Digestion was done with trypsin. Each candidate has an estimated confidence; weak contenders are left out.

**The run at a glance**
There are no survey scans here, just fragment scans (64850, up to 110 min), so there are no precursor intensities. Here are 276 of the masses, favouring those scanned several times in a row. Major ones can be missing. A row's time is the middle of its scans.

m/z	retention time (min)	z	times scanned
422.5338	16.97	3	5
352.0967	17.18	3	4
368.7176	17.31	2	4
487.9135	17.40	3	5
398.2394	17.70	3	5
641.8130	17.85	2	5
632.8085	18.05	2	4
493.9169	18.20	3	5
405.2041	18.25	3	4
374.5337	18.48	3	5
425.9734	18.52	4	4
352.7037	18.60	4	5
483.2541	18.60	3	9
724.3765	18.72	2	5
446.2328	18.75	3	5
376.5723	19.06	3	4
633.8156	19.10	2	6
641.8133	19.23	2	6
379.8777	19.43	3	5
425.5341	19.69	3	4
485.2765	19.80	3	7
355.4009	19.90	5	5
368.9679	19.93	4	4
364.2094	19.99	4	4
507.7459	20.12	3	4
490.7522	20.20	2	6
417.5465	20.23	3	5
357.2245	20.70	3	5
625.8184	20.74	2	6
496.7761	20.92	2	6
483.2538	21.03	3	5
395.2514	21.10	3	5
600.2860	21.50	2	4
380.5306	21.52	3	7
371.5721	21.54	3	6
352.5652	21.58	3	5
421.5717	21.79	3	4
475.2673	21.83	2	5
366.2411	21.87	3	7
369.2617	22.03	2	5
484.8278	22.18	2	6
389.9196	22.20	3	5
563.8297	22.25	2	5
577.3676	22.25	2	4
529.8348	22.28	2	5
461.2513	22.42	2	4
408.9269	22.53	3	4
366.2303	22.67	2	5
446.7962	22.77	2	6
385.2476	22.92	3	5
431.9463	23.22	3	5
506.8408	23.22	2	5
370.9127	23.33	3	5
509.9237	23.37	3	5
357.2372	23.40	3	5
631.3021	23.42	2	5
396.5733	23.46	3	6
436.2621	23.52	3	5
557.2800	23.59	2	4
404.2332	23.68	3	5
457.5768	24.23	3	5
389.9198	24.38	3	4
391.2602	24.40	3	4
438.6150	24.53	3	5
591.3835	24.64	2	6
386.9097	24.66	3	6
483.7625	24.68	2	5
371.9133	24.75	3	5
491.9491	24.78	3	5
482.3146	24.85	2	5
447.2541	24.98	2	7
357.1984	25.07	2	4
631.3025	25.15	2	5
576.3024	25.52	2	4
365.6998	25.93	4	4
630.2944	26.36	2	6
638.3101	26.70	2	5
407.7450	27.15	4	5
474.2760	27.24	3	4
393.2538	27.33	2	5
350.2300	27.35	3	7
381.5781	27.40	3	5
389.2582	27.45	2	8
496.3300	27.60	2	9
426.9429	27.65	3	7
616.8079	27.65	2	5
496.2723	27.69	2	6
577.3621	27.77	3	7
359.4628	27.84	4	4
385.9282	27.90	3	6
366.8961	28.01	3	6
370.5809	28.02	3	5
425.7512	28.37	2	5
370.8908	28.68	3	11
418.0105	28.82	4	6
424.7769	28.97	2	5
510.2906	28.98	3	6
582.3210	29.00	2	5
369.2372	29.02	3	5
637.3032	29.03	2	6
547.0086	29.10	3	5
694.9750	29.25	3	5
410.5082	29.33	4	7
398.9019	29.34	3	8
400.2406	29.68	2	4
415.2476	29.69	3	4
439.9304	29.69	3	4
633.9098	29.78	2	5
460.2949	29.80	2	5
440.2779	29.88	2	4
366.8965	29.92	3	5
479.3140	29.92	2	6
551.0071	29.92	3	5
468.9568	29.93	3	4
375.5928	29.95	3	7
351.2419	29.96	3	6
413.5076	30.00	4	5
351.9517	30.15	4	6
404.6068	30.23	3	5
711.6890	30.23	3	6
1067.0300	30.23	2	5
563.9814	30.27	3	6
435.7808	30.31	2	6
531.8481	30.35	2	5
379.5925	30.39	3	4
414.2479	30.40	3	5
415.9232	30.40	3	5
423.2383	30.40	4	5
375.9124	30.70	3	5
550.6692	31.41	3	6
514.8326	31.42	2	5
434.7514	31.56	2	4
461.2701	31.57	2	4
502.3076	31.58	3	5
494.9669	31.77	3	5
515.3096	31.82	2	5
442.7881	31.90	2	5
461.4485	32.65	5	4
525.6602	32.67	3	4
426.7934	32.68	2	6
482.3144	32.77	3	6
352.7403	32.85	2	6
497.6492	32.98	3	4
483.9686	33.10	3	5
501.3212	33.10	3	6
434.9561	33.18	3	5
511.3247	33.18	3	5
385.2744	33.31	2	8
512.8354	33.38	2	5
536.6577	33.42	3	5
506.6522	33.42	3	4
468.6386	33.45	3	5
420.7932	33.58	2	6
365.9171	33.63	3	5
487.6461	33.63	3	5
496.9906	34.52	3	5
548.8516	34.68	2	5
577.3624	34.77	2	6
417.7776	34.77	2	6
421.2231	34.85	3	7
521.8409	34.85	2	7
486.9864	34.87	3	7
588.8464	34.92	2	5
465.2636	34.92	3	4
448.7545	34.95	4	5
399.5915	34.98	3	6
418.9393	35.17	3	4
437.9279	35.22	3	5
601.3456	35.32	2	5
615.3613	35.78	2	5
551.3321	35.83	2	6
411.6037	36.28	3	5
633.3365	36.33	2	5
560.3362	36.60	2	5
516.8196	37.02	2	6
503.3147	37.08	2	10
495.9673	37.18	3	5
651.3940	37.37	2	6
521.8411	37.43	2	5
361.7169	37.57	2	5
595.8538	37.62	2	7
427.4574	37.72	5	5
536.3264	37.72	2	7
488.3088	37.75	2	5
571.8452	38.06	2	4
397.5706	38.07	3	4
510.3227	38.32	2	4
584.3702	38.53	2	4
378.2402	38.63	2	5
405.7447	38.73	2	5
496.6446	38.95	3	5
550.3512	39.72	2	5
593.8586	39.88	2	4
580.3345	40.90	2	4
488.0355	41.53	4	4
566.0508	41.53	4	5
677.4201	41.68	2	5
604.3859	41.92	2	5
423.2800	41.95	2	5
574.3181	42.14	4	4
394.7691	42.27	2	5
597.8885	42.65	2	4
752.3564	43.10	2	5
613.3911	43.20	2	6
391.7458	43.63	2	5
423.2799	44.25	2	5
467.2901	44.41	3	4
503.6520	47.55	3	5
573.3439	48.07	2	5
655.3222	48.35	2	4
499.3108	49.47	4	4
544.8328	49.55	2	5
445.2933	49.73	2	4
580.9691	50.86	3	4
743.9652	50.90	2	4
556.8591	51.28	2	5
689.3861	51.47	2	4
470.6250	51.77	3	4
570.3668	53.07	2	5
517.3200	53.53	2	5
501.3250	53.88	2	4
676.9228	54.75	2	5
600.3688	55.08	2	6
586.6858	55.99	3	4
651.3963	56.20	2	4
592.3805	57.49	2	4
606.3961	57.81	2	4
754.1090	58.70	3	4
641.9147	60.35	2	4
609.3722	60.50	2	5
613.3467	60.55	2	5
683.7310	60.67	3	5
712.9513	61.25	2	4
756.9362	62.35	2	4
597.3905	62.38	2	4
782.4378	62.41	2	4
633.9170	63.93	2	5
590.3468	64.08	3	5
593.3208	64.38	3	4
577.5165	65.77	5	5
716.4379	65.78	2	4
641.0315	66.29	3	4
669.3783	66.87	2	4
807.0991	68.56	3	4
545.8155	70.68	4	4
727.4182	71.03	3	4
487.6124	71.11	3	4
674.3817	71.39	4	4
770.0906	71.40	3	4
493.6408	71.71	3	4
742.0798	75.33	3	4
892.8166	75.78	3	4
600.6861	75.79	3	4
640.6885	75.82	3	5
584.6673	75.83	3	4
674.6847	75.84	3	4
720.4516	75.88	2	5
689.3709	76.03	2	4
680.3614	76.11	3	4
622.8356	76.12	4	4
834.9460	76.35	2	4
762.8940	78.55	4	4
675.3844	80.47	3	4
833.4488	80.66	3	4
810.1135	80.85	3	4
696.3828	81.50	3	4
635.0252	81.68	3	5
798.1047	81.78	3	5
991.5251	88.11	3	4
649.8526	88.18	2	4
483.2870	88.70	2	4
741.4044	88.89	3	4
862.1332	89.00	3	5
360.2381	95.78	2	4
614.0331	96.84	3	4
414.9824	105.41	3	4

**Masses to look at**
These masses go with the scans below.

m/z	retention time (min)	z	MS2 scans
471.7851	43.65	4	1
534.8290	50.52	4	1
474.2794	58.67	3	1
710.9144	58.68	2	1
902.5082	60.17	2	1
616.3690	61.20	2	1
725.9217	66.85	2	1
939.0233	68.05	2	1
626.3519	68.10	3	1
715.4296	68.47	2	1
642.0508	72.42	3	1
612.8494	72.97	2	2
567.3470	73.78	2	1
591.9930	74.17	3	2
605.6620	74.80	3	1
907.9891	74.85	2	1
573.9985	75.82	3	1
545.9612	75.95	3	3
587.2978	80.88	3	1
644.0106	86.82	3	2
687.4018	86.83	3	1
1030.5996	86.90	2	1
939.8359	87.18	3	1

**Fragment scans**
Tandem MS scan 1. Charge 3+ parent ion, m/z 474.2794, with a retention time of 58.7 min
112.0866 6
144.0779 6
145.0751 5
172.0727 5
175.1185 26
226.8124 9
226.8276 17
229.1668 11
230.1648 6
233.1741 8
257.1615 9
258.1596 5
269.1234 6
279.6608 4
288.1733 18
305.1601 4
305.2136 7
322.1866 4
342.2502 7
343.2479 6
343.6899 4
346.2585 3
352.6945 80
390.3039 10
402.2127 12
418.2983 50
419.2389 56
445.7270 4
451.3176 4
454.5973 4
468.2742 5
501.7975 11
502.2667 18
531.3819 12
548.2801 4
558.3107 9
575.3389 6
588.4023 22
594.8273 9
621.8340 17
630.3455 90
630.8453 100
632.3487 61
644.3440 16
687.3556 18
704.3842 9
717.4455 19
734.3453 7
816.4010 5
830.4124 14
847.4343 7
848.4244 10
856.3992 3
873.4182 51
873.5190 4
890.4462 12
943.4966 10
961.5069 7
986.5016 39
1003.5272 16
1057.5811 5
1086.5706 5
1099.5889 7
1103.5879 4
Proposed peptides: {"(+304.21)-LLGEERPFR": "99%"}
Identified fragments:
112.0866 6 immonium R-NH3
144.0779 6 n/a
145.0751 5 n/a
172.0727 5 n/a
175.1185 26 y1
226.8124 9 n/a
226.8276 17 n/a
229.1668 11 n/a
230.1648 6 n/a
233.1741 8 n/a
257.1615 9 n/a
258.1596 5 n/a
269.1234 6 n/a
279.6608 4 y4-NH3++
288.1733 18 y4++
305.1601 4 y2-NH3
305.2136 7 intact tag
322.1866 4 y2
342.2502 7 n/a
343.2479 6 n/a
343.6899 4 y5-H2O++
346.2585 3 n/a
352.6945 80 y5++
390.3039 10 a1
402.2127 12 y3-NH3
418.2983 50 b1
419.2389 56 y3
445.7270 4 y7++
451.3176 4 n/a
454.5973 4 n/a
468.2742 5 prec-H2O+++
501.7975 11 b6++
502.2667 18 y8++
531.3819 12 b2
548.2801 4 n/a
558.3107 9 y4-NH3
575.3389 6 y4
588.4023 22 b3
594.8273 9 n/a
621.8340 17 n/a
630.3455 90 n/a
630.8453 100 n/a
632.3487 61 n/a
644.3440 16 n/a
687.3556 18 y5-NH3
704.3842 9 y5
717.4455 19 b4
734.3453 7 n/a
816.4010 5 y6-NH3
830.4124 14 n/a
847.4343 7 n/a
848.4244 10 n/a
856.3992 3 n/a
873.4182 51 y7-NH3
873.5190 4 n/a
890.4462 12 y7
943.4966 10 n/a
961.5069 7 n/a
986.5016 39 y8-NH3
1003.5272 16 y8
1057.5811 5 n/a
1086.5706 5 n/a
1099.5889 7 n/a
1103.5879 4 n/a

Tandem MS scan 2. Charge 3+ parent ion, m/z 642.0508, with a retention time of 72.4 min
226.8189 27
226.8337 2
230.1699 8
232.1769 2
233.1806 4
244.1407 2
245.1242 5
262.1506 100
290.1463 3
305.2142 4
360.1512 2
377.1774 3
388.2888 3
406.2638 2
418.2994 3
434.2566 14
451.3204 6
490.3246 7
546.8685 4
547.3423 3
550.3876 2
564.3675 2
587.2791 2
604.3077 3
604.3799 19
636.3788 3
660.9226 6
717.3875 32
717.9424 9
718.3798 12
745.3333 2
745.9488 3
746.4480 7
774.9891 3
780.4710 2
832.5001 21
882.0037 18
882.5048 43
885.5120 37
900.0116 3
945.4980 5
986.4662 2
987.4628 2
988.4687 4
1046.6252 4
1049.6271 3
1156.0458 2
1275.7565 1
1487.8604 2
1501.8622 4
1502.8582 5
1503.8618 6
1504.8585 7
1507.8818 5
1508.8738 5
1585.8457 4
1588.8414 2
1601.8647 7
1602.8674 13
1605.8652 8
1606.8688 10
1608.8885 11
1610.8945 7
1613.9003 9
Proposed peptides: {"(+304.21)-ELK(+304.21)LDLNLDSR": "99%"}
Identified fragments:
226.8189 27 n/a
226.8337 2 n/a
230.1699 8 n/a
232.1769 2 n/a
233.1806 4 n/a
244.1407 2 y2-H2O
245.1242 5 y2-NH3
262.1506 100 y2
290.1463 3 n/a
305.2142 4 intact tag
360.1512 2 y3-NH3
377.1774 3 y3
388.2888 3 n/a
406.2638 2 a1
418.2994 3 n/a
434.2566 14 b1
451.3204 6 n/a
490.3246 7 b3++
546.8685 4 b4++
547.3423 3 b2
550.3876 2 n/a
564.3675 2 n/a
587.2791 2 y5-NH3
604.3077 3 y5
604.3799 19 b5++
636.3788 3 prec-NH3+++
660.9226 6 b6++
717.3875 32 y6
717.9424 9 b7++
718.3798 12 n/a
745.3333 2 n/a
745.9488 3 y10++
746.4480 7 n/a
774.9891 3 n/a
780.4710 2 n/a
832.5001 21 n/a
882.0037 18 n/a
882.5048 43 n/a
885.5120 37 n/a
900.0116 3 n/a
945.4980 5 y8
986.4662 2 n/a
987.4628 2 n/a
988.4687 4 n/a
1046.6252 4 n/a
1049.6271 3 n/a
1156.0458 2 n/a
1275.7565 1 n/a
1487.8604 2 n/a
1501.8622 4 n/a
1502.8582 5 n/a
1503.8618 6 n/a
1504.8585 7 n/a
1507.8818 5 n/a
1508.8738 5 n/a
1585.8457 4 n/a
1588.8414 2 n/a
1601.8647 7 n/a
1602.8674 13 n/a
1605.8652 8 n/a
1606.8688 10 n/a
1608.8885 11 n/a
1610.8945 7 n/a
1613.9003 9 n/a

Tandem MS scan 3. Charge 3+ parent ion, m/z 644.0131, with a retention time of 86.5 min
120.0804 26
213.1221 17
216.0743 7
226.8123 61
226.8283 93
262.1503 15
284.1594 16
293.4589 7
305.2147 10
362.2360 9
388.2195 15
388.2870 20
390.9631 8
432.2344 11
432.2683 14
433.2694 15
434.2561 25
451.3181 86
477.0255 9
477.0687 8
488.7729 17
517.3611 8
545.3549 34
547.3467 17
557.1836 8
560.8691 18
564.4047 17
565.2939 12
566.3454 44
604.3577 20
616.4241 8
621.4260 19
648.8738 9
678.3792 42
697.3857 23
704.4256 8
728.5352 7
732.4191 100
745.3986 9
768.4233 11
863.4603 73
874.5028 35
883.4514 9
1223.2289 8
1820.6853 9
Proposed peptides: {"(+304.21)-EIGQMLADAMDK(+304.21)": "99%"}
Identified fragments:
120.0804 26 n/a
213.1221 17 n/a
216.0743 7 n/a
226.8123 61 n/a
226.8283 93 n/a
262.1503 15 n/a
284.1594 16 n/a
293.4589 7 n/a
305.2147 10 intact tag
362.2360 9 n/a
388.2195 15 n/a
388.2870 20 n/a
390.9631 8 n/a
432.2344 11 n/a
432.2683 14 n/a
433.2694 15 n/a
434.2561 25 b1
451.3181 86 y1
477.0255 9 n/a
477.0687 8 n/a
488.7729 17 n/a
517.3611 8 n/a
545.3549 34 n/a
547.3467 17 n/a
557.1836 8 n/a
560.8691 18 n/a
564.4047 17 n/a
565.2939 12 n/a
566.3454 44 y2
604.3577 20 b3
616.4241 8 n/a
621.4260 19 n/a
648.8738 9 n/a
678.3792 42 n/a
697.3857 23 y3
704.4256 8 a4
728.5352 7 n/a
732.4191 100 b4
745.3986 9 n/a
768.4233 11 y4
863.4603 73 b5
874.5028 35 n/a
883.4514 9 y5
1223.2289 8 n/a
1820.6853 9 n/a

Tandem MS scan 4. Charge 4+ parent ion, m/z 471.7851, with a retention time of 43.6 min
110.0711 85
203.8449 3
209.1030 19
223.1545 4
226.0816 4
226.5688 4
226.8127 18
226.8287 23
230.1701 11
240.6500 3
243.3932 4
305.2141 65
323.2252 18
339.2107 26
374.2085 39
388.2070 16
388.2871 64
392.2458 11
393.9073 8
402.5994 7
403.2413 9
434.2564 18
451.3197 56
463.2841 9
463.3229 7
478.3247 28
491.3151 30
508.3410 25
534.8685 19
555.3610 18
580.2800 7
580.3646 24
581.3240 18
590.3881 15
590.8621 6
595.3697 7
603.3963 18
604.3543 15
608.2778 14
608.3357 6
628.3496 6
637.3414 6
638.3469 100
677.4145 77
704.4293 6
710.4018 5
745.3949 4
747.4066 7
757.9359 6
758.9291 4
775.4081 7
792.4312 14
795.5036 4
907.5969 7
Proposed peptides: {"(+304.21)-EFGHK(+304.21)PEK(+304.21)": "99%"}
Identified fragments:
110.0711 85 immonium H
203.8449 3 n/a
209.1030 19 n/a
223.1545 4 n/a
226.0816 4 n/a
226.5688 4 n/a
226.8127 18 n/a
226.8287 23 n/a
230.1701 11 n/a
240.6500 3 n/a
243.3932 4 n/a
305.2141 65 intact tag
323.2252 18 n/a
339.2107 26 y3++
374.2085 39 n/a
388.2070 16 b4++
388.2871 64 n/a
392.2458 11 n/a
393.9073 8 n/a
402.5994 7 n/a
403.2413 9 b5+++
434.2564 18 b1
451.3197 56 y1
463.2841 9 n/a
463.3229 7 n/a
478.3247 28 n/a
491.3151 30 n/a
508.3410 25 n/a
534.8685 19 n/a
555.3610 18 y4++
580.2800 7 n/a
580.3646 24 y2
581.3240 18 b2
590.3881 15 n/a
590.8621 6 n/a
595.3697 7 n/a
603.3963 18 n/a
604.3543 15 b5++
608.2778 14 n/a
608.3357 6 n/a
628.3496 6 n/a
637.3414 6 n/a
638.3469 100 b3
677.4145 77 y3
704.4293 6 n/a
710.4018 5 n/a
745.3949 4 n/a
747.4066 7 a4
757.9359 6 n/a
758.9291 4 n/a
775.4081 7 b4
792.4312 14 n/a
795.5036 4 n/a
907.5969 7 n/a

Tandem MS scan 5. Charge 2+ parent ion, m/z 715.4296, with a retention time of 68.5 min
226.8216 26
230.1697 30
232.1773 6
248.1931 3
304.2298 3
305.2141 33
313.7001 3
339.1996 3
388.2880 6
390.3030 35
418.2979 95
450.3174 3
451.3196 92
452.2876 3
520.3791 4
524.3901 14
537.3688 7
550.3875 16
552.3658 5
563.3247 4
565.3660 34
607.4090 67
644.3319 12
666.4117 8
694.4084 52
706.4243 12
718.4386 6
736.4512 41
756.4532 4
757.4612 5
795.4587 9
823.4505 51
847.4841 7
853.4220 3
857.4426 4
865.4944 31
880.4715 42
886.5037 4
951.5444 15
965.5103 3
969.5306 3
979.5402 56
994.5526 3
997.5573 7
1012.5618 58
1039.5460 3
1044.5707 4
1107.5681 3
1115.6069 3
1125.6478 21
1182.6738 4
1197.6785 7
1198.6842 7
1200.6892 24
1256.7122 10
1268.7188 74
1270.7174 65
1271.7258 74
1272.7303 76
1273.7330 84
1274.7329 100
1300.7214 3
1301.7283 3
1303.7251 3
Proposed peptides: {"(+304.21)-LFEEGVK(+304.21)": "99%"}
Identified fragments:
226.8216 26 n/a
230.1697 30 n/a
232.1773 6 n/a
248.1931 3 n/a
304.2298 3 n/a
305.2141 33 intact tag
313.7001 3 n/a
339.1996 3 n/a
388.2880 6 n/a
390.3030 35 a1
418.2979 95 b1
450.3174 3 n/a
451.3196 92 y1
452.2876 3 n/a
520.3791 4 n/a
524.3901 14 n/a
537.3688 7 a2
550.3875 16 y2
552.3658 5 n/a
563.3247 4 n/a
565.3660 34 b2
607.4090 67 y3
644.3319 12 n/a
666.4117 8 a3
694.4084 52 b3
706.4243 12 prec-H2O++
718.4386 6 y4-H2O
736.4512 41 y4
756.4532 4 n/a
757.4612 5 n/a
795.4587 9 a4
823.4505 51 b4
847.4841 7 y5-H2O
853.4220 3 n/a
857.4426 4 n/a
865.4944 31 y5
880.4715 42 b5
886.5037 4 n/a
951.5444 15 a6
965.5103 3 n/a
969.5306 3 n/a
979.5402 56 b6
994.5526 3 y6-H2O
997.5573 7 n/a
1012.5618 58 y6
1039.5460 3 n/a
1044.5707 4 n/a
1107.5681 3 n/a
1115.6069 3 n/a
1125.6478 21 n/a
1182.6738 4 n/a
1197.6785 7 n/a
1198.6842 7 n/a
1200.6892 24 n/a
1256.7122 10 n/a
1268.7188 74 n/a
1270.7174 65 n/a
1271.7258 74 n/a
1272.7303 76 n/a
1273.7330 84 n/a
1274.7329 100 n/a
1300.7214 3 n/a
1301.7283 3 n/a
1303.7251 3 n/a

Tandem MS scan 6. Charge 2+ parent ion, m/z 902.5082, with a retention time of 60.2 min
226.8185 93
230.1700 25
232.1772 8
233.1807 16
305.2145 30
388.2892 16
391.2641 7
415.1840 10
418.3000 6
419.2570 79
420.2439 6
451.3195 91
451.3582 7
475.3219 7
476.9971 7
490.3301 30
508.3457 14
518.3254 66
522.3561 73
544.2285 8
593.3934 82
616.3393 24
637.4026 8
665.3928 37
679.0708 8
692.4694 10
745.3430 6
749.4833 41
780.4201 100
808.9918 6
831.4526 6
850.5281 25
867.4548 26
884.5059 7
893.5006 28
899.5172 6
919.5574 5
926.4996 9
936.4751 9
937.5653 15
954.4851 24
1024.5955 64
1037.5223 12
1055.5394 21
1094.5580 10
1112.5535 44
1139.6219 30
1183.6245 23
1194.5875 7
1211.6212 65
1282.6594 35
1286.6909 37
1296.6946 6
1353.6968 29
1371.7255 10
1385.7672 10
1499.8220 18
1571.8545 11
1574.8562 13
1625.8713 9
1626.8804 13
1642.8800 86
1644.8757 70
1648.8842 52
Proposed peptides: {"(+304.21)-NVFDSSTGVAAK(+304.21)": "99%"}
Identified fragments:
226.8185 93 n/a
230.1700 25 n/a
232.1772 8 n/a
233.1807 16 n/a
305.2145 30 intact tag
388.2892 16 n/a
391.2641 7 a1
415.1840 10 n/a
418.3000 6 n/a
419.2570 79 b1
420.2439 6 n/a
451.3195 91 y1
451.3582 7 n/a
475.3219 7 n/a
476.9971 7 n/a
490.3301 30 a2
508.3457 14 n/a
518.3254 66 b2
522.3561 73 y2
544.2285 8 n/a
593.3934 82 y3
616.3393 24 n/a
637.4026 8 a3
665.3928 37 b3
679.0708 8 n/a
692.4694 10 n/a
745.3430 6 n/a
749.4833 41 y5
780.4201 100 b4
808.9918 6 n/a
831.4526 6 n/a
850.5281 25 y6
867.4548 26 b5
884.5059 7 n/a
893.5006 28 prec-H2O++
899.5172 6 n/a
919.5574 5 y7-H2O
926.4996 9 n/a
936.4751 9 b6-H2O
937.5653 15 y7
954.4851 24 b6
1024.5955 64 y8
1037.5223 12 b7-H2O
1055.5394 21 b7
1094.5580 10 n/a
1112.5535 44 b8
1139.6219 30 y9
1183.6245 23 a9
1194.5875 7 b9-NH3
1211.6212 65 b9
1282.6594 35 b10
1286.6909 37 y10
1296.6946 6 n/a
1353.6968 29 b11
1371.7255 10 n/a
1385.7672 10 y11
1499.8220 18 n/a
1571.8545 11 n/a
1574.8562 13 n/a
1625.8713 9 n/a
1626.8804 13 n/a
1642.8800 86 n/a
1644.8757 70 n/a
1648.8842 52 n/a

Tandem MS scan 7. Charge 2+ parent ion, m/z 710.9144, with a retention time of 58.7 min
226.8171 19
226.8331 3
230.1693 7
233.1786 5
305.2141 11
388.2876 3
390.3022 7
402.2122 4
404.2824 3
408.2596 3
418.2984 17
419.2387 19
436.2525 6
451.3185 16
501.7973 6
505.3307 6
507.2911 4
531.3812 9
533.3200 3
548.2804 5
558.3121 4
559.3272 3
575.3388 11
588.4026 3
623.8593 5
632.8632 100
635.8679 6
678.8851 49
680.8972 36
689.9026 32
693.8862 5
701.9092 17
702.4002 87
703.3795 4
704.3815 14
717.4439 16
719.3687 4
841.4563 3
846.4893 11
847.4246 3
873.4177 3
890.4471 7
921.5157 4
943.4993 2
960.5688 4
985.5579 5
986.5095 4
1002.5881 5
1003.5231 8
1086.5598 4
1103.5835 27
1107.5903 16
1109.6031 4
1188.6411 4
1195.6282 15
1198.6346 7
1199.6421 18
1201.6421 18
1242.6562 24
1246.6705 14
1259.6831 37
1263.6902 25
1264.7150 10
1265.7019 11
The same neutral mass as scan 1, at another charge and at about the same time. Shared peaks include scan 1's b3, b4, b6++, y3, y4, y5, y7 and y8.
Proposed peptides: {"(+304.21)-LLGEERPFR": "99%"}
Identified fragments:
226.8171 19 n/a
226.8331 3 n/a
230.1693 7 n/a
233.1786 5 n/a
305.2141 11 intact tag
388.2876 3 n/a
390.3022 7 a1
402.2122 4 y3-NH3
404.2824 3 n/a
408.2596 3 n/a
418.2984 17 b1
419.2387 19 y3
436.2525 6 n/a
451.3185 16 n/a
501.7973 6 b6++
505.3307 6 n/a
507.2911 4 n/a
531.3812 9 b2
533.3200 3 n/a
548.2804 5 n/a
558.3121 4 y4-NH3
559.3272 3 n/a
575.3388 11 y4
588.4026 3 b3
623.8593 5 b8++
632.8632 100 n/a
635.8679 6 n/a
678.8851 49 n/a
680.8972 36 n/a
689.9026 32 n/a
693.8862 5 n/a
701.9092 17 prec-H2O++
702.4002 87 prec-NH3++
703.3795 4 n/a
704.3815 14 y5
717.4439 16 b4
719.3687 4 n/a
841.4563 3 n/a
846.4893 11 b5
847.4246 3 n/a
873.4177 3 y7-NH3
890.4471 7 y7
921.5157 4 n/a
943.4993 2 n/a
960.5688 4 n/a
985.5579 5 b6-NH3
986.5095 4 y8-NH3
1002.5881 5 b6
1003.5231 8 y8
1086.5598 4 n/a
1103.5835 27 n/a
1107.5903 16 n/a
1109.6031 4 n/a
1188.6411 4 n/a
1195.6282 15 n/a
1198.6346 7 n/a
1199.6421 18 n/a
1201.6421 18 n/a
1242.6562 24 n/a
1246.6705 14 n/a
1259.6831 37 n/a
1263.6902 25 n/a
1264.7150 10 n/a
1265.7019 11 n/a

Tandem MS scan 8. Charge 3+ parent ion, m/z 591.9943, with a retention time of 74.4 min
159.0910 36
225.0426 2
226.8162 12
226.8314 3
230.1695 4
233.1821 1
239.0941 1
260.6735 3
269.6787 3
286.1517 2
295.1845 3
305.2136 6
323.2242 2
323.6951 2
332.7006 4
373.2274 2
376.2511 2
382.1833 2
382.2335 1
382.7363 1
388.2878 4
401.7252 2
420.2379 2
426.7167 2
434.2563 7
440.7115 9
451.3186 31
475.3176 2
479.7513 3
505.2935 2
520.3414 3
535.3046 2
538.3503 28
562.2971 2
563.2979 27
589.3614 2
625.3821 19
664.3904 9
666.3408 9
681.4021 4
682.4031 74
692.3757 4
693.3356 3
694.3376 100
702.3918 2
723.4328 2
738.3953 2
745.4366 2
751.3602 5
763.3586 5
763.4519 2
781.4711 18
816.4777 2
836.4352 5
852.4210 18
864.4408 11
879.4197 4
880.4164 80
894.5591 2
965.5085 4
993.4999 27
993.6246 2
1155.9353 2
Proposed peptides: {"(+304.21)-EEMWLVGSSK(+304.21)": "99%"}
Identified fragments:
159.0910 36 immonium W
225.0426 2 n/a
226.8162 12 n/a
226.8314 3 n/a
230.1695 4 n/a
233.1821 1 n/a
239.0941 1 n/a
260.6735 3 y2-H2O++
269.6787 3 y2++
286.1517 2 n/a
295.1845 3 n/a
305.2136 6 intact tag
323.2242 2 n/a
323.6951 2 n/a
332.7006 4 y4-H2O++
373.2274 2 n/a
376.2511 2 n/a
382.1833 2 n/a
382.2335 1 y5-H2O++
382.7363 1 n/a
388.2878 4 n/a
401.7252 2 n/a
420.2379 2 n/a
426.7167 2 n/a
434.2563 7 b1
440.7115 9 n/a
451.3186 31 y1
475.3176 2 n/a
479.7513 3 n/a
505.2935 2 n/a
520.3414 3 y2-H2O
535.3046 2 a2
538.3503 28 y2
562.2971 2 n/a
563.2979 27 b2
589.3614 2 n/a
625.3821 19 y3
664.3904 9 y4-H2O
666.3408 9 a3
681.4021 4 n/a
682.4031 74 y4
692.3757 4 n/a
693.3356 3 n/a
694.3376 100 b3
702.3918 2 n/a
723.4328 2 n/a
738.3953 2 n/a
745.4366 2 n/a
751.3602 5 n/a
763.3586 5 n/a
763.4519 2 n/a
781.4711 18 y5
816.4777 2 n/a
836.4352 5 n/a
852.4210 18 a4
864.4408 11 n/a
879.4197 4 n/a
880.4164 80 b4
894.5591 2 y6
965.5085 4 a5
993.4999 27 b5
993.6246 2 n/a
1155.9353 2 n/a

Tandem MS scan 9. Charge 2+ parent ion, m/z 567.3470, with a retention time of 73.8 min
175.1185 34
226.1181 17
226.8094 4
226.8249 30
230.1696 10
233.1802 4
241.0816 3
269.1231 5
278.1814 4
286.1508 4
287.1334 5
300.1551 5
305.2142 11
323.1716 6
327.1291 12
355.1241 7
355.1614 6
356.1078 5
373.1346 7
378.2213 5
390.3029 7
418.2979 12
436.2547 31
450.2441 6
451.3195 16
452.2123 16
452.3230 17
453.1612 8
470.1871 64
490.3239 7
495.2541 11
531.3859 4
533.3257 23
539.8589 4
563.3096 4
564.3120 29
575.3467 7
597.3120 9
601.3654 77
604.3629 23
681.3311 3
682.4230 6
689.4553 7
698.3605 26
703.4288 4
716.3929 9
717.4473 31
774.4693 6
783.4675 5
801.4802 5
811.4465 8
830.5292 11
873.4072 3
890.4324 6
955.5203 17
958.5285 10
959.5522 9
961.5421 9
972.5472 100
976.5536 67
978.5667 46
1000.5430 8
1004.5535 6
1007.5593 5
Proposed peptides: {"(+304.21)-LDALLER": "98%"}
Identified fragments:
175.1185 34 y1
226.1181 17 n/a
226.8094 4 n/a
226.8249 30 n/a
230.1696 10 n/a
233.1802 4 n/a
241.0816 3 n/a
269.1231 5 n/a
278.1814 4 n/a
286.1508 4 y2-H2O
287.1334 5 y2-NH3
300.1551 5 int DAL
305.2142 11 intact tag
323.1716 6 n/a
327.1291 12 n/a
355.1241 7 n/a
355.1614 6 n/a
356.1078 5 n/a
373.1346 7 n/a
378.2213 5 n/a
390.3029 7 a1
418.2979 12 b1
436.2547 31 n/a
450.2441 6 n/a
451.3195 16 n/a
452.2123 16 n/a
452.3230 17 n/a
453.1612 8 n/a
470.1871 64 n/a
490.3239 7 n/a
495.2541 11 n/a
531.3859 4 n/a
533.3257 23 b2
539.8589 4 n/a
563.3096 4 n/a
564.3120 29 n/a
575.3467 7 n/a
597.3120 9 n/a
601.3654 77 y5
604.3629 23 b3
681.3311 3 n/a
682.4230 6 n/a
689.4553 7 a4
698.3605 26 n/a
703.4288 4 n/a
716.3929 9 y6
717.4473 31 b4
774.4693 6 n/a
783.4675 5 n/a
801.4802 5 n/a
811.4465 8 n/a
830.5292 11 b5
873.4072 3 n/a
890.4324 6 n/a
955.5203 17 n/a
958.5285 10 n/a
959.5522 9 n/a
961.5421 9 n/a
972.5472 100 n/a
976.5536 67 n/a
978.5667 46 n/a
1000.5430 8 n/a
1004.5535 6 n/a
1007.5593 5 n/a

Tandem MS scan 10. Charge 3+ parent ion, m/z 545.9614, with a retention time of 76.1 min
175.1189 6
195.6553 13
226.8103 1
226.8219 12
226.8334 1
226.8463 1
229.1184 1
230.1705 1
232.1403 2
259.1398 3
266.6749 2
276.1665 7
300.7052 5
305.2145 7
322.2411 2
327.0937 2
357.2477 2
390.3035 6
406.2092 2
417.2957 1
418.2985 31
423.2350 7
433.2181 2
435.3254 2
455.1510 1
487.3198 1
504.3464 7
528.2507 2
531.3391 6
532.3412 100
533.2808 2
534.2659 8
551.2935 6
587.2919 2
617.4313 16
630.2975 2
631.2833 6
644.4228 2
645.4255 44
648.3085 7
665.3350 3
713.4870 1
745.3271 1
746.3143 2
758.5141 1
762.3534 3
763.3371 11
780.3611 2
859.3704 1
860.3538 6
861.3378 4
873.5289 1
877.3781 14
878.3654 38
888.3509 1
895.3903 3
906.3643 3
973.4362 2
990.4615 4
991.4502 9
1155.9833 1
Proposed peptides: no peptide assigned

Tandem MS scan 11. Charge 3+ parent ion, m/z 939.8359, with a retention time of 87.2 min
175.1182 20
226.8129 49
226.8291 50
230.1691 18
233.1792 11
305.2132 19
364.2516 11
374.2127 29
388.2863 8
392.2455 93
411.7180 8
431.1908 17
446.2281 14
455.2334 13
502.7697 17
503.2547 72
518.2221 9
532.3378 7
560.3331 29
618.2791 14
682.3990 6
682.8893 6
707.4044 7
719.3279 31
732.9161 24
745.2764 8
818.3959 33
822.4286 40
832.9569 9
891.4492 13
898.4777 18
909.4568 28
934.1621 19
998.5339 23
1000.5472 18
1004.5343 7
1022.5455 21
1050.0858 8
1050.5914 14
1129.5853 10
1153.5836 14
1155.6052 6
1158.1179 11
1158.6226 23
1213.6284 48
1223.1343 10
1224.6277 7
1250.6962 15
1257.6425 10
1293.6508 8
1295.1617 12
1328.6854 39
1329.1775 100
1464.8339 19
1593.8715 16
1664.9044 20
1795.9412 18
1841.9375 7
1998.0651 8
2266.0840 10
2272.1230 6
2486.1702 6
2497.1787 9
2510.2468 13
Proposed peptides: {"(+304.21)-SPAFDSIMAETLK(+304.21)VTDEAQR": "99%"}
Identified fragments:
175.1182 20 y1
226.8129 49 n/a
226.8291 50 n/a
230.1691 18 n/a
233.1792 11 n/a
305.2132 19 intact tag
364.2516 11 a1
374.2127 29 y3
388.2863 8 n/a
392.2455 93 b1
411.7180 8 n/a
431.1908 17 int PAFD
446.2281 14 n/a
455.2334 13 n/a
502.7697 17 n/a
503.2547 72 y4
518.2221 9 int PAFDS
532.3378 7 a3
560.3331 29 b3
618.2791 14 y5
682.3990 6 y9++
682.8893 6 n/a
707.4044 7 b4
719.3279 31 y6
732.9161 24 y10++
745.2764 8 n/a
818.3959 33 y7
822.4286 40 b5
832.9569 9 y12++
891.4492 13 b6-H2O
898.4777 18 y13++
909.4568 28 b6
934.1621 19 prec-NH3+++
998.5339 23 y15++
1000.5472 18 b13++
1004.5343 7 b7-H2O
1022.5455 21 b7
1050.0858 8 b14++
1050.5914 14 b14++ isotope
1129.5853 10 y17++
1153.5836 14 b8
1155.6052 6 n/a
1158.1179 11 b16++
1158.6226 23 b16++ isotope
1213.6284 48 y19++
1223.1343 10 n/a
1224.6277 7 b9
1250.6962 15 y8
1257.6425 10 n/a
1293.6508 8 n/a
1295.1617 12 n/a
1328.6854 39 n/a
1329.1775 100 n/a
1464.8339 19 y10
1593.8715 16 y11
1664.9044 20 y12
1795.9412 18 y13
1841.9375 7 n/a
1998.0651 8 n/a
2266.0840 10 n/a
2272.1230 6 n/a
2486.1702 6 n/a
2497.1787 9 n/a
2510.2468 13 n/a

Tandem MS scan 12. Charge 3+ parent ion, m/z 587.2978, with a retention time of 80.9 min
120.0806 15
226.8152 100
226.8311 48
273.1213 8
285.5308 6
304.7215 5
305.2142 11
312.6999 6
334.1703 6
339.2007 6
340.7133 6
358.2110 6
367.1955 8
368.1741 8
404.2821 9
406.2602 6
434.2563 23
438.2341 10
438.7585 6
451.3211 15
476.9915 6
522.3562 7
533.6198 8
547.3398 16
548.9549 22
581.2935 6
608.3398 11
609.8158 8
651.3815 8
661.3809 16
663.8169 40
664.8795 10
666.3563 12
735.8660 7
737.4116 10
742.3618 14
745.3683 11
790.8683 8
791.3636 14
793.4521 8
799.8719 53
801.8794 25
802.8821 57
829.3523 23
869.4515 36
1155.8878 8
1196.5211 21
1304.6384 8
Proposed peptides: unknown

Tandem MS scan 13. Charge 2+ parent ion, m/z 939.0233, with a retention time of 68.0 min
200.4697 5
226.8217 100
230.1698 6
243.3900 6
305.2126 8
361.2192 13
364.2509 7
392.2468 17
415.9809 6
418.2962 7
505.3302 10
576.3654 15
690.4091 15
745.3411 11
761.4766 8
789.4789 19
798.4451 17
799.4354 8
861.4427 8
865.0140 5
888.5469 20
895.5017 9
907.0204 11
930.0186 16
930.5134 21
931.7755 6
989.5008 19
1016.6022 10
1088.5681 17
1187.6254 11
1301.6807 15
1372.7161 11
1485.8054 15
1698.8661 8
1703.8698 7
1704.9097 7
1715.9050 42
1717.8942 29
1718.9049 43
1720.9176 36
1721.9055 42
Proposed peptides: {"(+304.21)-SLANVVQLSNGESVR": "99%"}
Identified fragments:
200.4697 5 n/a
226.8217 100 n/a
230.1698 6 n/a
243.3900 6 n/a
305.2126 8 intact tag
361.2192 13 y3
364.2509 7 a1
392.2468 17 b1
415.9809 6 n/a
418.2962 7 n/a
505.3302 10 b2
576.3654 15 b3
690.4091 15 b4
745.3411 11 n/a
761.4766 8 n/a
789.4789 19 b5
798.4451 17 n/a
799.4354 8 n/a
861.4427 8 y8
865.0140 5 n/a
888.5469 20 b6
895.5017 9 n/a
907.0204 11 n/a
930.0186 16 prec-H2O++
930.5134 21 prec-NH3++
931.7755 6 n/a
989.5008 19 y9
1016.6022 10 b7
1088.5681 17 y10
1187.6254 11 n/a
1301.6807 15 y12
1372.7161 11 y13
1485.8054 15 y14
1698.8661 8 n/a
1703.8698 7 n/a
1704.9097 7 n/a
1715.9050 42 n/a
1717.8942 29 n/a
1718.9049 43 n/a
1720.9176 36 n/a
1721.9055 42 n/a

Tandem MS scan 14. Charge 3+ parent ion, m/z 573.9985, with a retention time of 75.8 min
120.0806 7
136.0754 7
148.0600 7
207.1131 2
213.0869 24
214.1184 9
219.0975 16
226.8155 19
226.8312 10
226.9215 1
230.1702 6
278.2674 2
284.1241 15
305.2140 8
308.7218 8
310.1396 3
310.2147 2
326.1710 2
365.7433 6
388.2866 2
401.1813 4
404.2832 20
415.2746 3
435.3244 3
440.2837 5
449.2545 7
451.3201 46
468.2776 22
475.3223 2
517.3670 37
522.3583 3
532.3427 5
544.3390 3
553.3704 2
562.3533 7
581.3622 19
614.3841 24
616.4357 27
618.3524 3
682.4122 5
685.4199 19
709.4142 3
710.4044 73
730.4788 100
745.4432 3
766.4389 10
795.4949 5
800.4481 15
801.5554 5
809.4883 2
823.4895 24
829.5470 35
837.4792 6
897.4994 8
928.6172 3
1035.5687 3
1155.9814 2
Proposed peptides: {"(+304.21)-YIELPDAYK(+304.21)": "99%"}
Identified fragments:
120.0806 7 n/a
136.0754 7 immonium Y
148.0600 7 n/a
207.1131 2 n/a
213.0869 24 n/a
214.1184 9 n/a
219.0975 16 n/a
226.8155 19 n/a
226.8312 10 n/a
226.9215 1 n/a
230.1702 6 n/a
278.2674 2 n/a
284.1241 15 int PDA
305.2140 8 intact tag
308.7218 8 n/a
310.1396 3 n/a
310.2147 2 n/a
326.1710 2 int LPD
365.7433 6 n/a
388.2866 2 n/a
401.1813 4 n/a
404.2832 20 n/a
415.2746 3 n/a
435.3244 3 n/a
440.2837 5 a1
449.2545 7 y5++
451.3201 46 y1
468.2776 22 b1
475.3223 2 n/a
517.3670 37 n/a
522.3583 3 n/a
532.3427 5 n/a
544.3390 3 n/a
553.3704 2 a2
562.3533 7 n/a
581.3622 19 b2
614.3841 24 y2
616.4357 27 n/a
618.3524 3 y8-NH3++
682.4122 5 a3
685.4199 19 y3
709.4142 3 n/a
710.4044 73 b3
730.4788 100 n/a
745.4432 3 n/a
766.4389 10 n/a
795.4949 5 a4
800.4481 15 y4
801.5554 5 n/a
809.4883 2 n/a
823.4895 24 b4
829.5470 35 n/a
837.4792 6 n/a
897.4994 8 y5
928.6172 3 n/a
1035.5687 3 b6
1155.9814 2 n/a

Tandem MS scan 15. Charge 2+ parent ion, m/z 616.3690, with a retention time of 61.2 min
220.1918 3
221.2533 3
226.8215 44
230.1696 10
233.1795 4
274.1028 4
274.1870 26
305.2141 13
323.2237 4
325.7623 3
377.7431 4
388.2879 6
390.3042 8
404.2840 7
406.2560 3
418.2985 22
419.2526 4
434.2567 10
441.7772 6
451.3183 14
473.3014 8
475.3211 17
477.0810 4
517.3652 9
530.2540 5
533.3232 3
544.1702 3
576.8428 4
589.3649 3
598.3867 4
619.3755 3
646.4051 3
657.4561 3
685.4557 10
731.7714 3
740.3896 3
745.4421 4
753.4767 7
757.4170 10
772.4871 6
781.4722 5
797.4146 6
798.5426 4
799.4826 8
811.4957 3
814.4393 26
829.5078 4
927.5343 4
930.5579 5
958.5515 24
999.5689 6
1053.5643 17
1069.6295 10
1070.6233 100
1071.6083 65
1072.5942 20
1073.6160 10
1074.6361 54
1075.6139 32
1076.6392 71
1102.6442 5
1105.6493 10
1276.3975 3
Proposed peptides: {"(+304.21)-LGPLSGEVR": "99%"}
Identified fragments:
220.1918 3 n/a
221.2533 3 n/a
226.8215 44 n/a
230.1696 10 n/a
233.1795 4 n/a
274.1028 4 int SGE
274.1870 26 y2
305.2141 13 intact tag
323.2237 4 n/a
325.7623 3 n/a
377.7431 4 n/a
388.2879 6 n/a
390.3042 8 a1
404.2840 7 n/a
406.2560 3 n/a
418.2985 22 b1
419.2526 4 n/a
434.2567 10 n/a
441.7772 6 n/a
451.3183 14 n/a
473.3014 8 n/a
475.3211 17 b2
477.0810 4 n/a
517.3652 9 n/a
530.2540 5 y5-NH3
533.3232 3 n/a
544.1702 3 n/a
576.8428 4 n/a
589.3649 3 n/a
598.3867 4 n/a
619.3755 3 n/a
646.4051 3 n/a
657.4561 3 a4
685.4557 10 b4
731.7714 3 n/a
740.3896 3 y7-NH3
745.4421 4 n/a
753.4767 7 n/a
757.4170 10 y7
772.4871 6 b5
781.4722 5 n/a
797.4146 6 y8-NH3
798.5426 4 n/a
799.4826 8 n/a
811.4957 3 b6-H2O
814.4393 26 y8
829.5078 4 b6
927.5343 4 n/a
930.5579 5 a7
958.5515 24 b7
999.5689 6 n/a
1053.5643 17 n/a
1069.6295 10 n/a
1070.6233 100 n/a
1071.6083 65 n/a
1072.5942 20 n/a
1073.6160 10 n/a
1074.6361 54 n/a
1075.6139 32 n/a
1076.6392 71 n/a
1102.6442 5 n/a
1105.6493 10 n/a
1276.3975 3 n/a

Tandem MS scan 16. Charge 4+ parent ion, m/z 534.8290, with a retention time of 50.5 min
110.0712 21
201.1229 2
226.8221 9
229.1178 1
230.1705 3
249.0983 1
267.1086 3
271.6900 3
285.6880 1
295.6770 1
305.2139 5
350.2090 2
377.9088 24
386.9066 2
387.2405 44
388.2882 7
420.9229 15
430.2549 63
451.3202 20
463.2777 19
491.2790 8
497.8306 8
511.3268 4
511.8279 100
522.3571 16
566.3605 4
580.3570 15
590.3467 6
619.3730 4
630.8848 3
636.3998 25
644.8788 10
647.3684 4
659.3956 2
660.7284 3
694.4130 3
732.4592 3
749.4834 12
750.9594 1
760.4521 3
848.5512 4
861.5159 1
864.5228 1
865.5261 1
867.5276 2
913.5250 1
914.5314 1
Proposed peptides: {"(+304.21)-EGVK(+304.21)HEVLNAK(+304.21)": "99%"}
Identified fragments:
110.0712 21 immonium H
201.1229 2 int EV-CO
226.8221 9 n/a
229.1178 1 int EV
230.1705 3 n/a
249.0983 1 int HE-H2O
267.1086 3 int HE
271.6900 3 n/a
285.6880 1 n/a
295.6770 1 n/a
305.2139 5 intact tag
350.2090 2 n/a
377.9088 24 n/a
386.9066 2 n/a
387.2405 44 b5+++
388.2882 7 n/a
420.9229 15 n/a
430.2549 63 b6+++
451.3202 20 y1
463.2777 19 b7+++
491.2790 8 b2
497.8306 8 n/a
511.3268 4 n/a
511.8279 100 b4++
522.3571 16 y2
566.3605 4 n/a
580.3570 15 b5++
590.3467 6 b3
619.3730 4 y3-NH3
630.8848 3 n/a
636.3998 25 y3
644.8788 10 b6++
647.3684 4 n/a
659.3956 2 n/a
660.7284 3 n/a
694.4130 3 b7++
732.4592 3 y4-NH3
749.4834 12 y4
750.9594 1 b8++
760.4521 3 n/a
848.5512 4 y5
861.5159 1 n/a
864.5228 1 n/a
865.5261 1 n/a
867.5276 2 n/a
913.5250 1 n/a
914.5314 1 n/a

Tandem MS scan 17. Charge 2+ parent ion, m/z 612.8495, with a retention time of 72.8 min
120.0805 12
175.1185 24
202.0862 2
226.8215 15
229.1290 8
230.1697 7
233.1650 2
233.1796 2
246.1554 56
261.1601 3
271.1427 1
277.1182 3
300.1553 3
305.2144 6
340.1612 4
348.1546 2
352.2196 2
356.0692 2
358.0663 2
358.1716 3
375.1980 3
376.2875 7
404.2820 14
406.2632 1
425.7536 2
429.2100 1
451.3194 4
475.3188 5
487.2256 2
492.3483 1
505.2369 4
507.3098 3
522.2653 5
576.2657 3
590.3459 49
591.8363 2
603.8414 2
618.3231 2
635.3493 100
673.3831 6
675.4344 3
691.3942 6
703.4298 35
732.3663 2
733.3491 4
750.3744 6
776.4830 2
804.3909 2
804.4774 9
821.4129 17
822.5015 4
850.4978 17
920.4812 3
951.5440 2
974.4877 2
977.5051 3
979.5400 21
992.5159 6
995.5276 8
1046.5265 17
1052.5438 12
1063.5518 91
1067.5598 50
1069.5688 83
Proposed peptides: {"(+304.21)-VADLFEAR": "99%"}
Identified fragments:
120.0805 12 immonium F
175.1185 24 y1
202.0862 2 n/a
226.8215 15 n/a
229.1290 8 y2-NH3
230.1697 7 n/a
233.1650 2 int LF-CO
233.1796 2 n/a
246.1554 56 y2
261.1601 3 int LF
271.1427 1 n/a
277.1182 3 int FE
300.1553 3 int ADL
305.2144 6 intact tag
340.1612 4 n/a
348.1546 2 int FEA
352.2196 2 n/a
356.0692 2 n/a
358.0663 2 n/a
358.1716 3 y3-NH3
375.1980 3 y3
376.2875 7 a1
404.2820 14 b1
406.2632 1 n/a
425.7536 2 n/a
429.2100 1 n/a
451.3194 4 n/a
475.3188 5 b2
487.2256 2 n/a
492.3483 1 n/a
505.2369 4 y4-NH3
507.3098 3 n/a
522.2653 5 y4
576.2657 3 n/a
590.3459 49 b3
591.8363 2 n/a
603.8414 2 prec-H2O++
618.3231 2 y5-NH3
635.3493 100 y5
673.3831 6 n/a
675.4344 3 a4
691.3942 6 n/a
703.4298 35 b4
732.3663 2 y6-H2O
733.3491 4 y6-NH3
750.3744 6 y6
776.4830 2 n/a
804.3909 2 y7-NH3
804.4774 9 n/a
821.4129 17 y7
822.5015 4 a5
850.4978 17 b5
920.4812 3 n/a
951.5440 2 a6
974.4877 2 n/a
977.5051 3 n/a
979.5400 21 b6
992.5159 6 n/a
995.5276 8 n/a
1046.5265 17 n/a
1052.5438 12 n/a
1063.5518 91 n/a
1067.5598 50 n/a
1069.5688 83 n/a

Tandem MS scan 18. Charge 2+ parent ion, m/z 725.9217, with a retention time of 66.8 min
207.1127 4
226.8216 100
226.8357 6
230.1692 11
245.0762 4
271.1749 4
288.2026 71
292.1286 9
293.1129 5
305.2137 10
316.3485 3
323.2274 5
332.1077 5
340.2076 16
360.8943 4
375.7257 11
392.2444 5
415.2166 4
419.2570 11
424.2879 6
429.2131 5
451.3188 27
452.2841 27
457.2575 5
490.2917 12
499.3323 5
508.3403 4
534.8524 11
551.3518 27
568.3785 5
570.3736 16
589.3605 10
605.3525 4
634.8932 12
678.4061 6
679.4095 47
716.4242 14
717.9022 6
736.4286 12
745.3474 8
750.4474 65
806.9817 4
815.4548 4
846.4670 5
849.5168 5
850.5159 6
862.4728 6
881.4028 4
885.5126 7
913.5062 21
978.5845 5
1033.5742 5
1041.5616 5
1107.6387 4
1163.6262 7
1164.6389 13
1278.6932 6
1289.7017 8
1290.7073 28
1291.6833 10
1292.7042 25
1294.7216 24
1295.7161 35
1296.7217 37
Proposed peptides: {"(+304.21)-NAVFIQADLR": "98%"}
Identified fragments:
207.1127 4 n/a
226.8216 100 n/a
226.8357 6 n/a
230.1692 11 n/a
245.0762 4 n/a
271.1749 4 y2-NH3
288.2026 71 y2
292.1286 9 n/a
293.1129 5 n/a
305.2137 10 intact tag
316.3485 3 n/a
323.2274 5 n/a
332.1077 5 n/a
340.2076 16 n/a
360.8943 4 n/a
375.7257 11 n/a
392.2444 5 n/a
415.2166 4 n/a
419.2570 11 b1
424.2879 6 n/a
429.2131 5 n/a
451.3188 27 n/a
452.2841 27 n/a
457.2575 5 n/a
490.2917 12 b2
499.3323 5 n/a
508.3403 4 n/a
534.8524 11 n/a
551.3518 27 n/a
568.3785 5 n/a
570.3736 16 n/a
589.3605 10 b3
605.3525 4 n/a
634.8932 12 n/a
678.4061 6 n/a
679.4095 47 n/a
716.4242 14 n/a
717.9022 6 n/a
736.4286 12 b4
745.3474 8 n/a
750.4474 65 n/a
806.9817 4 n/a
815.4548 4 n/a
846.4670 5 n/a
849.5168 5 b5
850.5159 6 n/a
862.4728 6 y7
881.4028 4 n/a
885.5126 7 n/a
913.5062 21 n/a
978.5845 5 n/a
1033.5742 5 n/a
1041.5616 5 n/a
1107.6387 4 n/a
1163.6262 7 b8
1164.6389 13 n/a
1278.6932 6 n/a
1289.7017 8 n/a
1290.7073 28 n/a
1291.6833 10 n/a
1292.7042 25 n/a
1294.7216 24 n/a
1295.7161 35 n/a
1296.7217 37 n/a

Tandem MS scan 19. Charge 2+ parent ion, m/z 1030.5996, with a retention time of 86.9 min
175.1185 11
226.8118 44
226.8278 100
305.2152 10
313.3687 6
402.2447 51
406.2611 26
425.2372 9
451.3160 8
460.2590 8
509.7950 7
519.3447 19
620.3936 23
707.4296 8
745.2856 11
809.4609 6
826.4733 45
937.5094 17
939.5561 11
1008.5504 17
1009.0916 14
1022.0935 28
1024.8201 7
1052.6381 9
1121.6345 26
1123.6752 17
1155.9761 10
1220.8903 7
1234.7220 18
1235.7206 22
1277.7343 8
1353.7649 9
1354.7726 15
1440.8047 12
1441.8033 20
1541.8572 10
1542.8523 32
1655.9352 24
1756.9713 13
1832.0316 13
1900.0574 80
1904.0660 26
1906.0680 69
Proposed peptides: {"(+304.21)-TITSTEALLPVLDQVR": "99%"}
Identified fragments:
175.1185 11 y1
226.8118 44 n/a
226.8278 100 n/a
305.2152 10 intact tag
313.3687 6 n/a
402.2447 51 y3
406.2611 26 b1
425.2372 9 int PVLD
451.3160 8 n/a
460.2590 8 n/a
509.7950 7 n/a
519.3447 19 b2
620.3936 23 b3
707.4296 8 b4
745.2856 11 n/a
809.4609 6 y7-NH3
826.4733 45 y7
937.5094 17 b6
939.5561 11 y8
1008.5504 17 b7
1009.0916 14 n/a
1022.0935 28 prec-NH3++
1024.8201 7 n/a
1052.6381 9 y9
1121.6345 26 b8
1123.6752 17 y10
1155.9761 10 n/a
1220.8903 7 n/a
1234.7220 18 b9
1235.7206 22 b9 isotope
1277.7343 8 n/a
1353.7649 9 y12
1354.7726 15 y12 isotope
1440.8047 12 y13
1441.8033 20 y13 isotope
1541.8572 10 y14
1542.8523 32 n/a
1655.9352 24 n/a
1756.9713 13 n/a
1832.0316 13 n/a
1900.0574 80 n/a
1904.0660 26 n/a
1906.0680 69 n/a

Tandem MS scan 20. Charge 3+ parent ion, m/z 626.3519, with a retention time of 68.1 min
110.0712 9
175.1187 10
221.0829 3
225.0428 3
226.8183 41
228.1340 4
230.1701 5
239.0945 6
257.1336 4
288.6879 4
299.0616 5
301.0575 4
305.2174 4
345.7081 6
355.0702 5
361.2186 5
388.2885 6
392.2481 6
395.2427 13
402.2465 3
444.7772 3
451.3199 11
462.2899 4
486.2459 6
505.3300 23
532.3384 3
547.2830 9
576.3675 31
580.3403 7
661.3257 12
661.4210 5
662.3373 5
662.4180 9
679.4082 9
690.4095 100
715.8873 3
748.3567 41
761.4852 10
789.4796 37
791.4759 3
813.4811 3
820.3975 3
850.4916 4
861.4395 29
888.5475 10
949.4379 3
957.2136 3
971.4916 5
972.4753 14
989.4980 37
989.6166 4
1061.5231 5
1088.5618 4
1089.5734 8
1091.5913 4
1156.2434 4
The same neutral mass as scan 13, at another charge and at about the same time. The peaks in common include that scan's b3, b4, b5, b6, y3, y8, y9 and y10.
Proposed peptides: {"(+304.21)-SLANVVQLSNGESVR": "99%"}
Identified fragments:
110.0712 9 n/a
175.1187 10 y1
221.0829 3 n/a
225.0428 3 n/a
226.8183 41 n/a
228.1340 4 int VQ
230.1701 5 n/a
239.0945 6 n/a
257.1336 4 n/a
288.6879 4 n/a
299.0616 5 n/a
301.0575 4 n/a
305.2174 4 n/a
345.7081 6 n/a
355.0702 5 n/a
361.2186 5 y3
388.2885 6 n/a
392.2481 6 b1
395.2427 13 n/a
402.2465 3 n/a
444.7772 3 n/a
451.3199 11 n/a
462.2899 4 n/a
486.2459 6 y9-H2O++
505.3300 23 b2
532.3384 3 n/a
547.2830 9 y5
576.3675 31 b3
580.3403 7 n/a
661.3257 12 y6
661.4210 5 n/a
662.3373 5 n/a
662.4180 9 a4
679.4082 9 n/a
690.4095 100 b4
715.8873 3 n/a
748.3567 41 y7
761.4852 10 a5
789.4796 37 b5
791.4759 3 n/a
813.4811 3 n/a
820.3975 3 n/a
850.4916 4 n/a
861.4395 29 y8
888.5475 10 b6
949.4379 3 n/a
957.2136 3 n/a
971.4916 5 y9-H2O
972.4753 14 y9-NH3
989.4980 37 y9
989.6166 4 n/a
1061.5231 5 n/a
1088.5618 4 y10
1089.5734 8 n/a
1091.5913 4 n/a
1156.2434 4 n/a

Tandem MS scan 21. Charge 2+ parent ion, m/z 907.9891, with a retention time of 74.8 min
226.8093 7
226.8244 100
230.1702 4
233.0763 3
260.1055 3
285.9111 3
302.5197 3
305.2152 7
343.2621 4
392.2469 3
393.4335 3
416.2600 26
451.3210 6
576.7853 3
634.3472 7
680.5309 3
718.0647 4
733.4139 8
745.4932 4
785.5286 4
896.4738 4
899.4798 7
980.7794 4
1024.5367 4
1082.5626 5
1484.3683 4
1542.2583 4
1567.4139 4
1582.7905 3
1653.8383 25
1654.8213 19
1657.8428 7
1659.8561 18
Proposed peptides: {"(+304.21)-SQNVYQFIDLQR": "99%"}
Identified fragments:
226.8093 7 n/a
226.8244 100 n/a
230.1702 4 n/a
233.0763 3 n/a
260.1055 3 n/a
285.9111 3 n/a
302.5197 3 n/a
305.2152 7 intact tag
343.2621 4 n/a
392.2469 3 b1
393.4335 3 n/a
416.2600 26 y3
451.3210 6 n/a
576.7853 3 n/a
634.3472 7 b3
680.5309 3 n/a
718.0647 4 n/a
733.4139 8 b4
745.4932 4 n/a
785.5286 4 n/a
896.4738 4 b5
899.4798 7 prec-NH3++
980.7794 4 n/a
1024.5367 4 b6
1082.5626 5 y8
1484.3683 4 n/a
1542.2583 4 n/a
1567.4139 4 n/a
1582.7905 3 n/a
1653.8383 25 n/a
1654.8213 19 n/a
1657.8428 7 n/a
1659.8561 18 n/a

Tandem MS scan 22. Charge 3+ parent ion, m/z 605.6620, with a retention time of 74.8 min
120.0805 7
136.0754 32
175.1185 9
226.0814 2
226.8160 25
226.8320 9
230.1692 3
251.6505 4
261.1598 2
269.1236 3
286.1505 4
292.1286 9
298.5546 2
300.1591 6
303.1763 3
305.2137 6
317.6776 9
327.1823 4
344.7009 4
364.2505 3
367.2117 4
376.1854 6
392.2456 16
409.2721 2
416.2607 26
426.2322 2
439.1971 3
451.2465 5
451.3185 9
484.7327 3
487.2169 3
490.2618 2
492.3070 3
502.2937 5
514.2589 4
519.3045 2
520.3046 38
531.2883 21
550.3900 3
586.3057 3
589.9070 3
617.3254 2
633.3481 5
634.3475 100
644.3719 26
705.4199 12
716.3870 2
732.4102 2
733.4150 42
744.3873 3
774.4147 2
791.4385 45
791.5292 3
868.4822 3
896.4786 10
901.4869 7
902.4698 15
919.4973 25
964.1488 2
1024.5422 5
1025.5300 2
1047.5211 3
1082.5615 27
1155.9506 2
Same neutral mass as scan 21, in a different charge state and at about the same time. Shared peaks include that scan's b1, b3, b4, b5, b6, y3 and y8.
Proposed peptides: {"(+304.21)-SQNVYQFIDLQR": "99%"}
Identified fragments:
120.0805 7 immonium F
136.0754 32 immonium Y
175.1185 9 y1
226.0814 2 n/a
226.8160 25 n/a
226.8320 9 n/a
230.1692 3 n/a
251.6505 4 n/a
261.1598 2 int FI
269.1236 3 n/a
286.1505 4 y2-NH3
292.1286 9 int YQ
298.5546 2 n/a
300.1591 6 n/a
303.1763 3 y2
305.2137 6 intact tag
317.6776 9 n/a
327.1823 4 n/a
344.7009 4 n/a
364.2505 3 a1
367.2117 4 n/a
376.1854 6 int FID
392.2456 16 b1
409.2721 2 n/a
416.2607 26 y3
426.2322 2 n/a
439.1971 3 int YQF
451.2465 5 y7-H2O++
451.3185 9 n/a
484.7327 3 n/a
487.2169 3 n/a
490.2618 2 n/a
492.3070 3 a2
502.2937 5 b2-H2O
514.2589 4 y4-NH3
519.3045 2 n/a
520.3046 38 b2
531.2883 21 y4
550.3900 3 n/a
586.3057 3 n/a
589.9070 3 n/a
617.3254 2 b3-NH3
633.3481 5 n/a
634.3475 100 b3
644.3719 26 y5
705.4199 12 a4
716.3870 2 b4-NH3
732.4102 2 n/a
733.4150 42 b4
744.3873 3 n/a
774.4147 2 y6-NH3
791.4385 45 y6
791.5292 3 n/a
868.4822 3 a5
896.4786 10 b5
901.4869 7 y7-H2O
902.4698 15 y7-NH3
919.4973 25 y7
964.1488 2 n/a
1024.5422 5 b6
1025.5300 2 n/a
1047.5211 3 n/a
1082.5615 27 y8
1155.9506 2 n/a

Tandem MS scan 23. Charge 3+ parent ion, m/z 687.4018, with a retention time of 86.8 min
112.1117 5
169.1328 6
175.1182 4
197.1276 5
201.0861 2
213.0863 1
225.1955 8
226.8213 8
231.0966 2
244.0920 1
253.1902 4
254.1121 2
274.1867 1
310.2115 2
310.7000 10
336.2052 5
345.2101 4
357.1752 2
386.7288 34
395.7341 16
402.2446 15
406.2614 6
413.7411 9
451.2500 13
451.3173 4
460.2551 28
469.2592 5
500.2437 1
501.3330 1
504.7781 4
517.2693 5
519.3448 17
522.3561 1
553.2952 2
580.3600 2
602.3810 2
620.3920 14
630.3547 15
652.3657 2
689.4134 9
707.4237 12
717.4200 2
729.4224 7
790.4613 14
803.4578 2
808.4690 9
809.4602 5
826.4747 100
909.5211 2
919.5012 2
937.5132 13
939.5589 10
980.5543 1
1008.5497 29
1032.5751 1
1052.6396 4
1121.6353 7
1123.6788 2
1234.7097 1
The same neutral mass as scan 19, at another charge and at about the same time. The peaks in common include scan 19's b8, b9, y1, y3, y7, y8, y9 and y10.
Proposed peptides: {"(+304.21)-TITSTEALLPVLDQVR": "99%"}
Identified fragments:
112.1117 5 n/a
169.1328 6 int PV-CO
175.1182 4 y1
197.1276 5 int PV
201.0861 2 int EA
213.0863 1 int TE-H2O
225.1955 8 n/a
226.8213 8 n/a
231.0966 2 int TE
244.0920 1 int DQ
253.1902 4 n/a
254.1121 2 n/a
274.1867 1 y2
310.2115 2 int LPV
310.7000 10 n/a
336.2052 5 n/a
345.2101 4 n/a
357.1752 2 int LDQ
386.7288 34 n/a
395.7341 16 n/a
402.2446 15 y3
406.2614 6 b1
413.7411 9 y7++
451.2500 13 n/a
451.3173 4 n/a
460.2551 28 n/a
469.2592 5 n/a
500.2437 1 y4-NH3
501.3330 1 b2-H2O
504.7781 4 n/a
517.2693 5 y4
519.3448 17 b2
522.3561 1 n/a
553.2952 2 int PVLDQ
580.3600 2 n/a
602.3810 2 b3-H2O
620.3920 14 b3
630.3547 15 y5
652.3657 2 int PVLDQV
689.4134 9 b4-H2O
707.4237 12 b4
717.4200 2 n/a
729.4224 7 y6
790.4613 14 b5-H2O
803.4578 2 n/a
808.4690 9 b5
809.4602 5 n/a
826.4747 100 y7
909.5211 2 a6
919.5012 2 b6-H2O
937.5132 13 b6
939.5589 10 y8
980.5543 1 a7
1008.5497 29 b7
1032.5751 1 n/a
1052.6396 4 y9
1121.6353 7 b8
1123.6788 2 y10
1234.7097 1 b9

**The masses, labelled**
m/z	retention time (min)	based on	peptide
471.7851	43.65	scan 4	(+304.21)-EFGHK(+304.21)PEK(+304.21)
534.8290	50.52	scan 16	(+304.21)-EGVK(+304.21)HEVLNAK(+304.21)
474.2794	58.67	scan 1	(+304.21)-LLGEERPFR
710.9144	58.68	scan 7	(+304.21)-LLGEERPFR
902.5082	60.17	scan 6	(+304.21)-NVFDSSTGVAAK(+304.21)
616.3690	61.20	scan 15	(+304.21)-LGPLSGEVR
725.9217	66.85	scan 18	(+304.21)-NAVFIQADLR
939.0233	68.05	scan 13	(+304.21)-SLANVVQLSNGESVR
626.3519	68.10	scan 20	(+304.21)-SLANVVQLSNGESVR
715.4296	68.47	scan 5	(+304.21)-LFEEGVK(+304.21)
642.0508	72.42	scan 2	(+304.21)-ELK(+304.21)LDLNLDSR
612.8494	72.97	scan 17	(+304.21)-VADLFEAR
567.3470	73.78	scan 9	(+304.21)-LDALLER
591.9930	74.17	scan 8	(+304.21)-EEMWLVGSSK(+304.21)
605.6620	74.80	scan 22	(+304.21)-SQNVYQFIDLQR
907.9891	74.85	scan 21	(+304.21)-SQNVYQFIDLQR
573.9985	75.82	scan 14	(+304.21)-YIELPDAYK(+304.21)
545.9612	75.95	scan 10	not assigned
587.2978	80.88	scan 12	not assigned
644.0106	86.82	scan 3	(+304.21)-EIGQMLADAMDK(+304.21)
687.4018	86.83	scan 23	(+304.21)-TITSTEALLPVLDQVR
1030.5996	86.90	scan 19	(+304.21)-TITSTEALLPVLDQVR
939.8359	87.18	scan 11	(+304.21)-SPAFDSIMAETLK(+304.21)VTDEAQR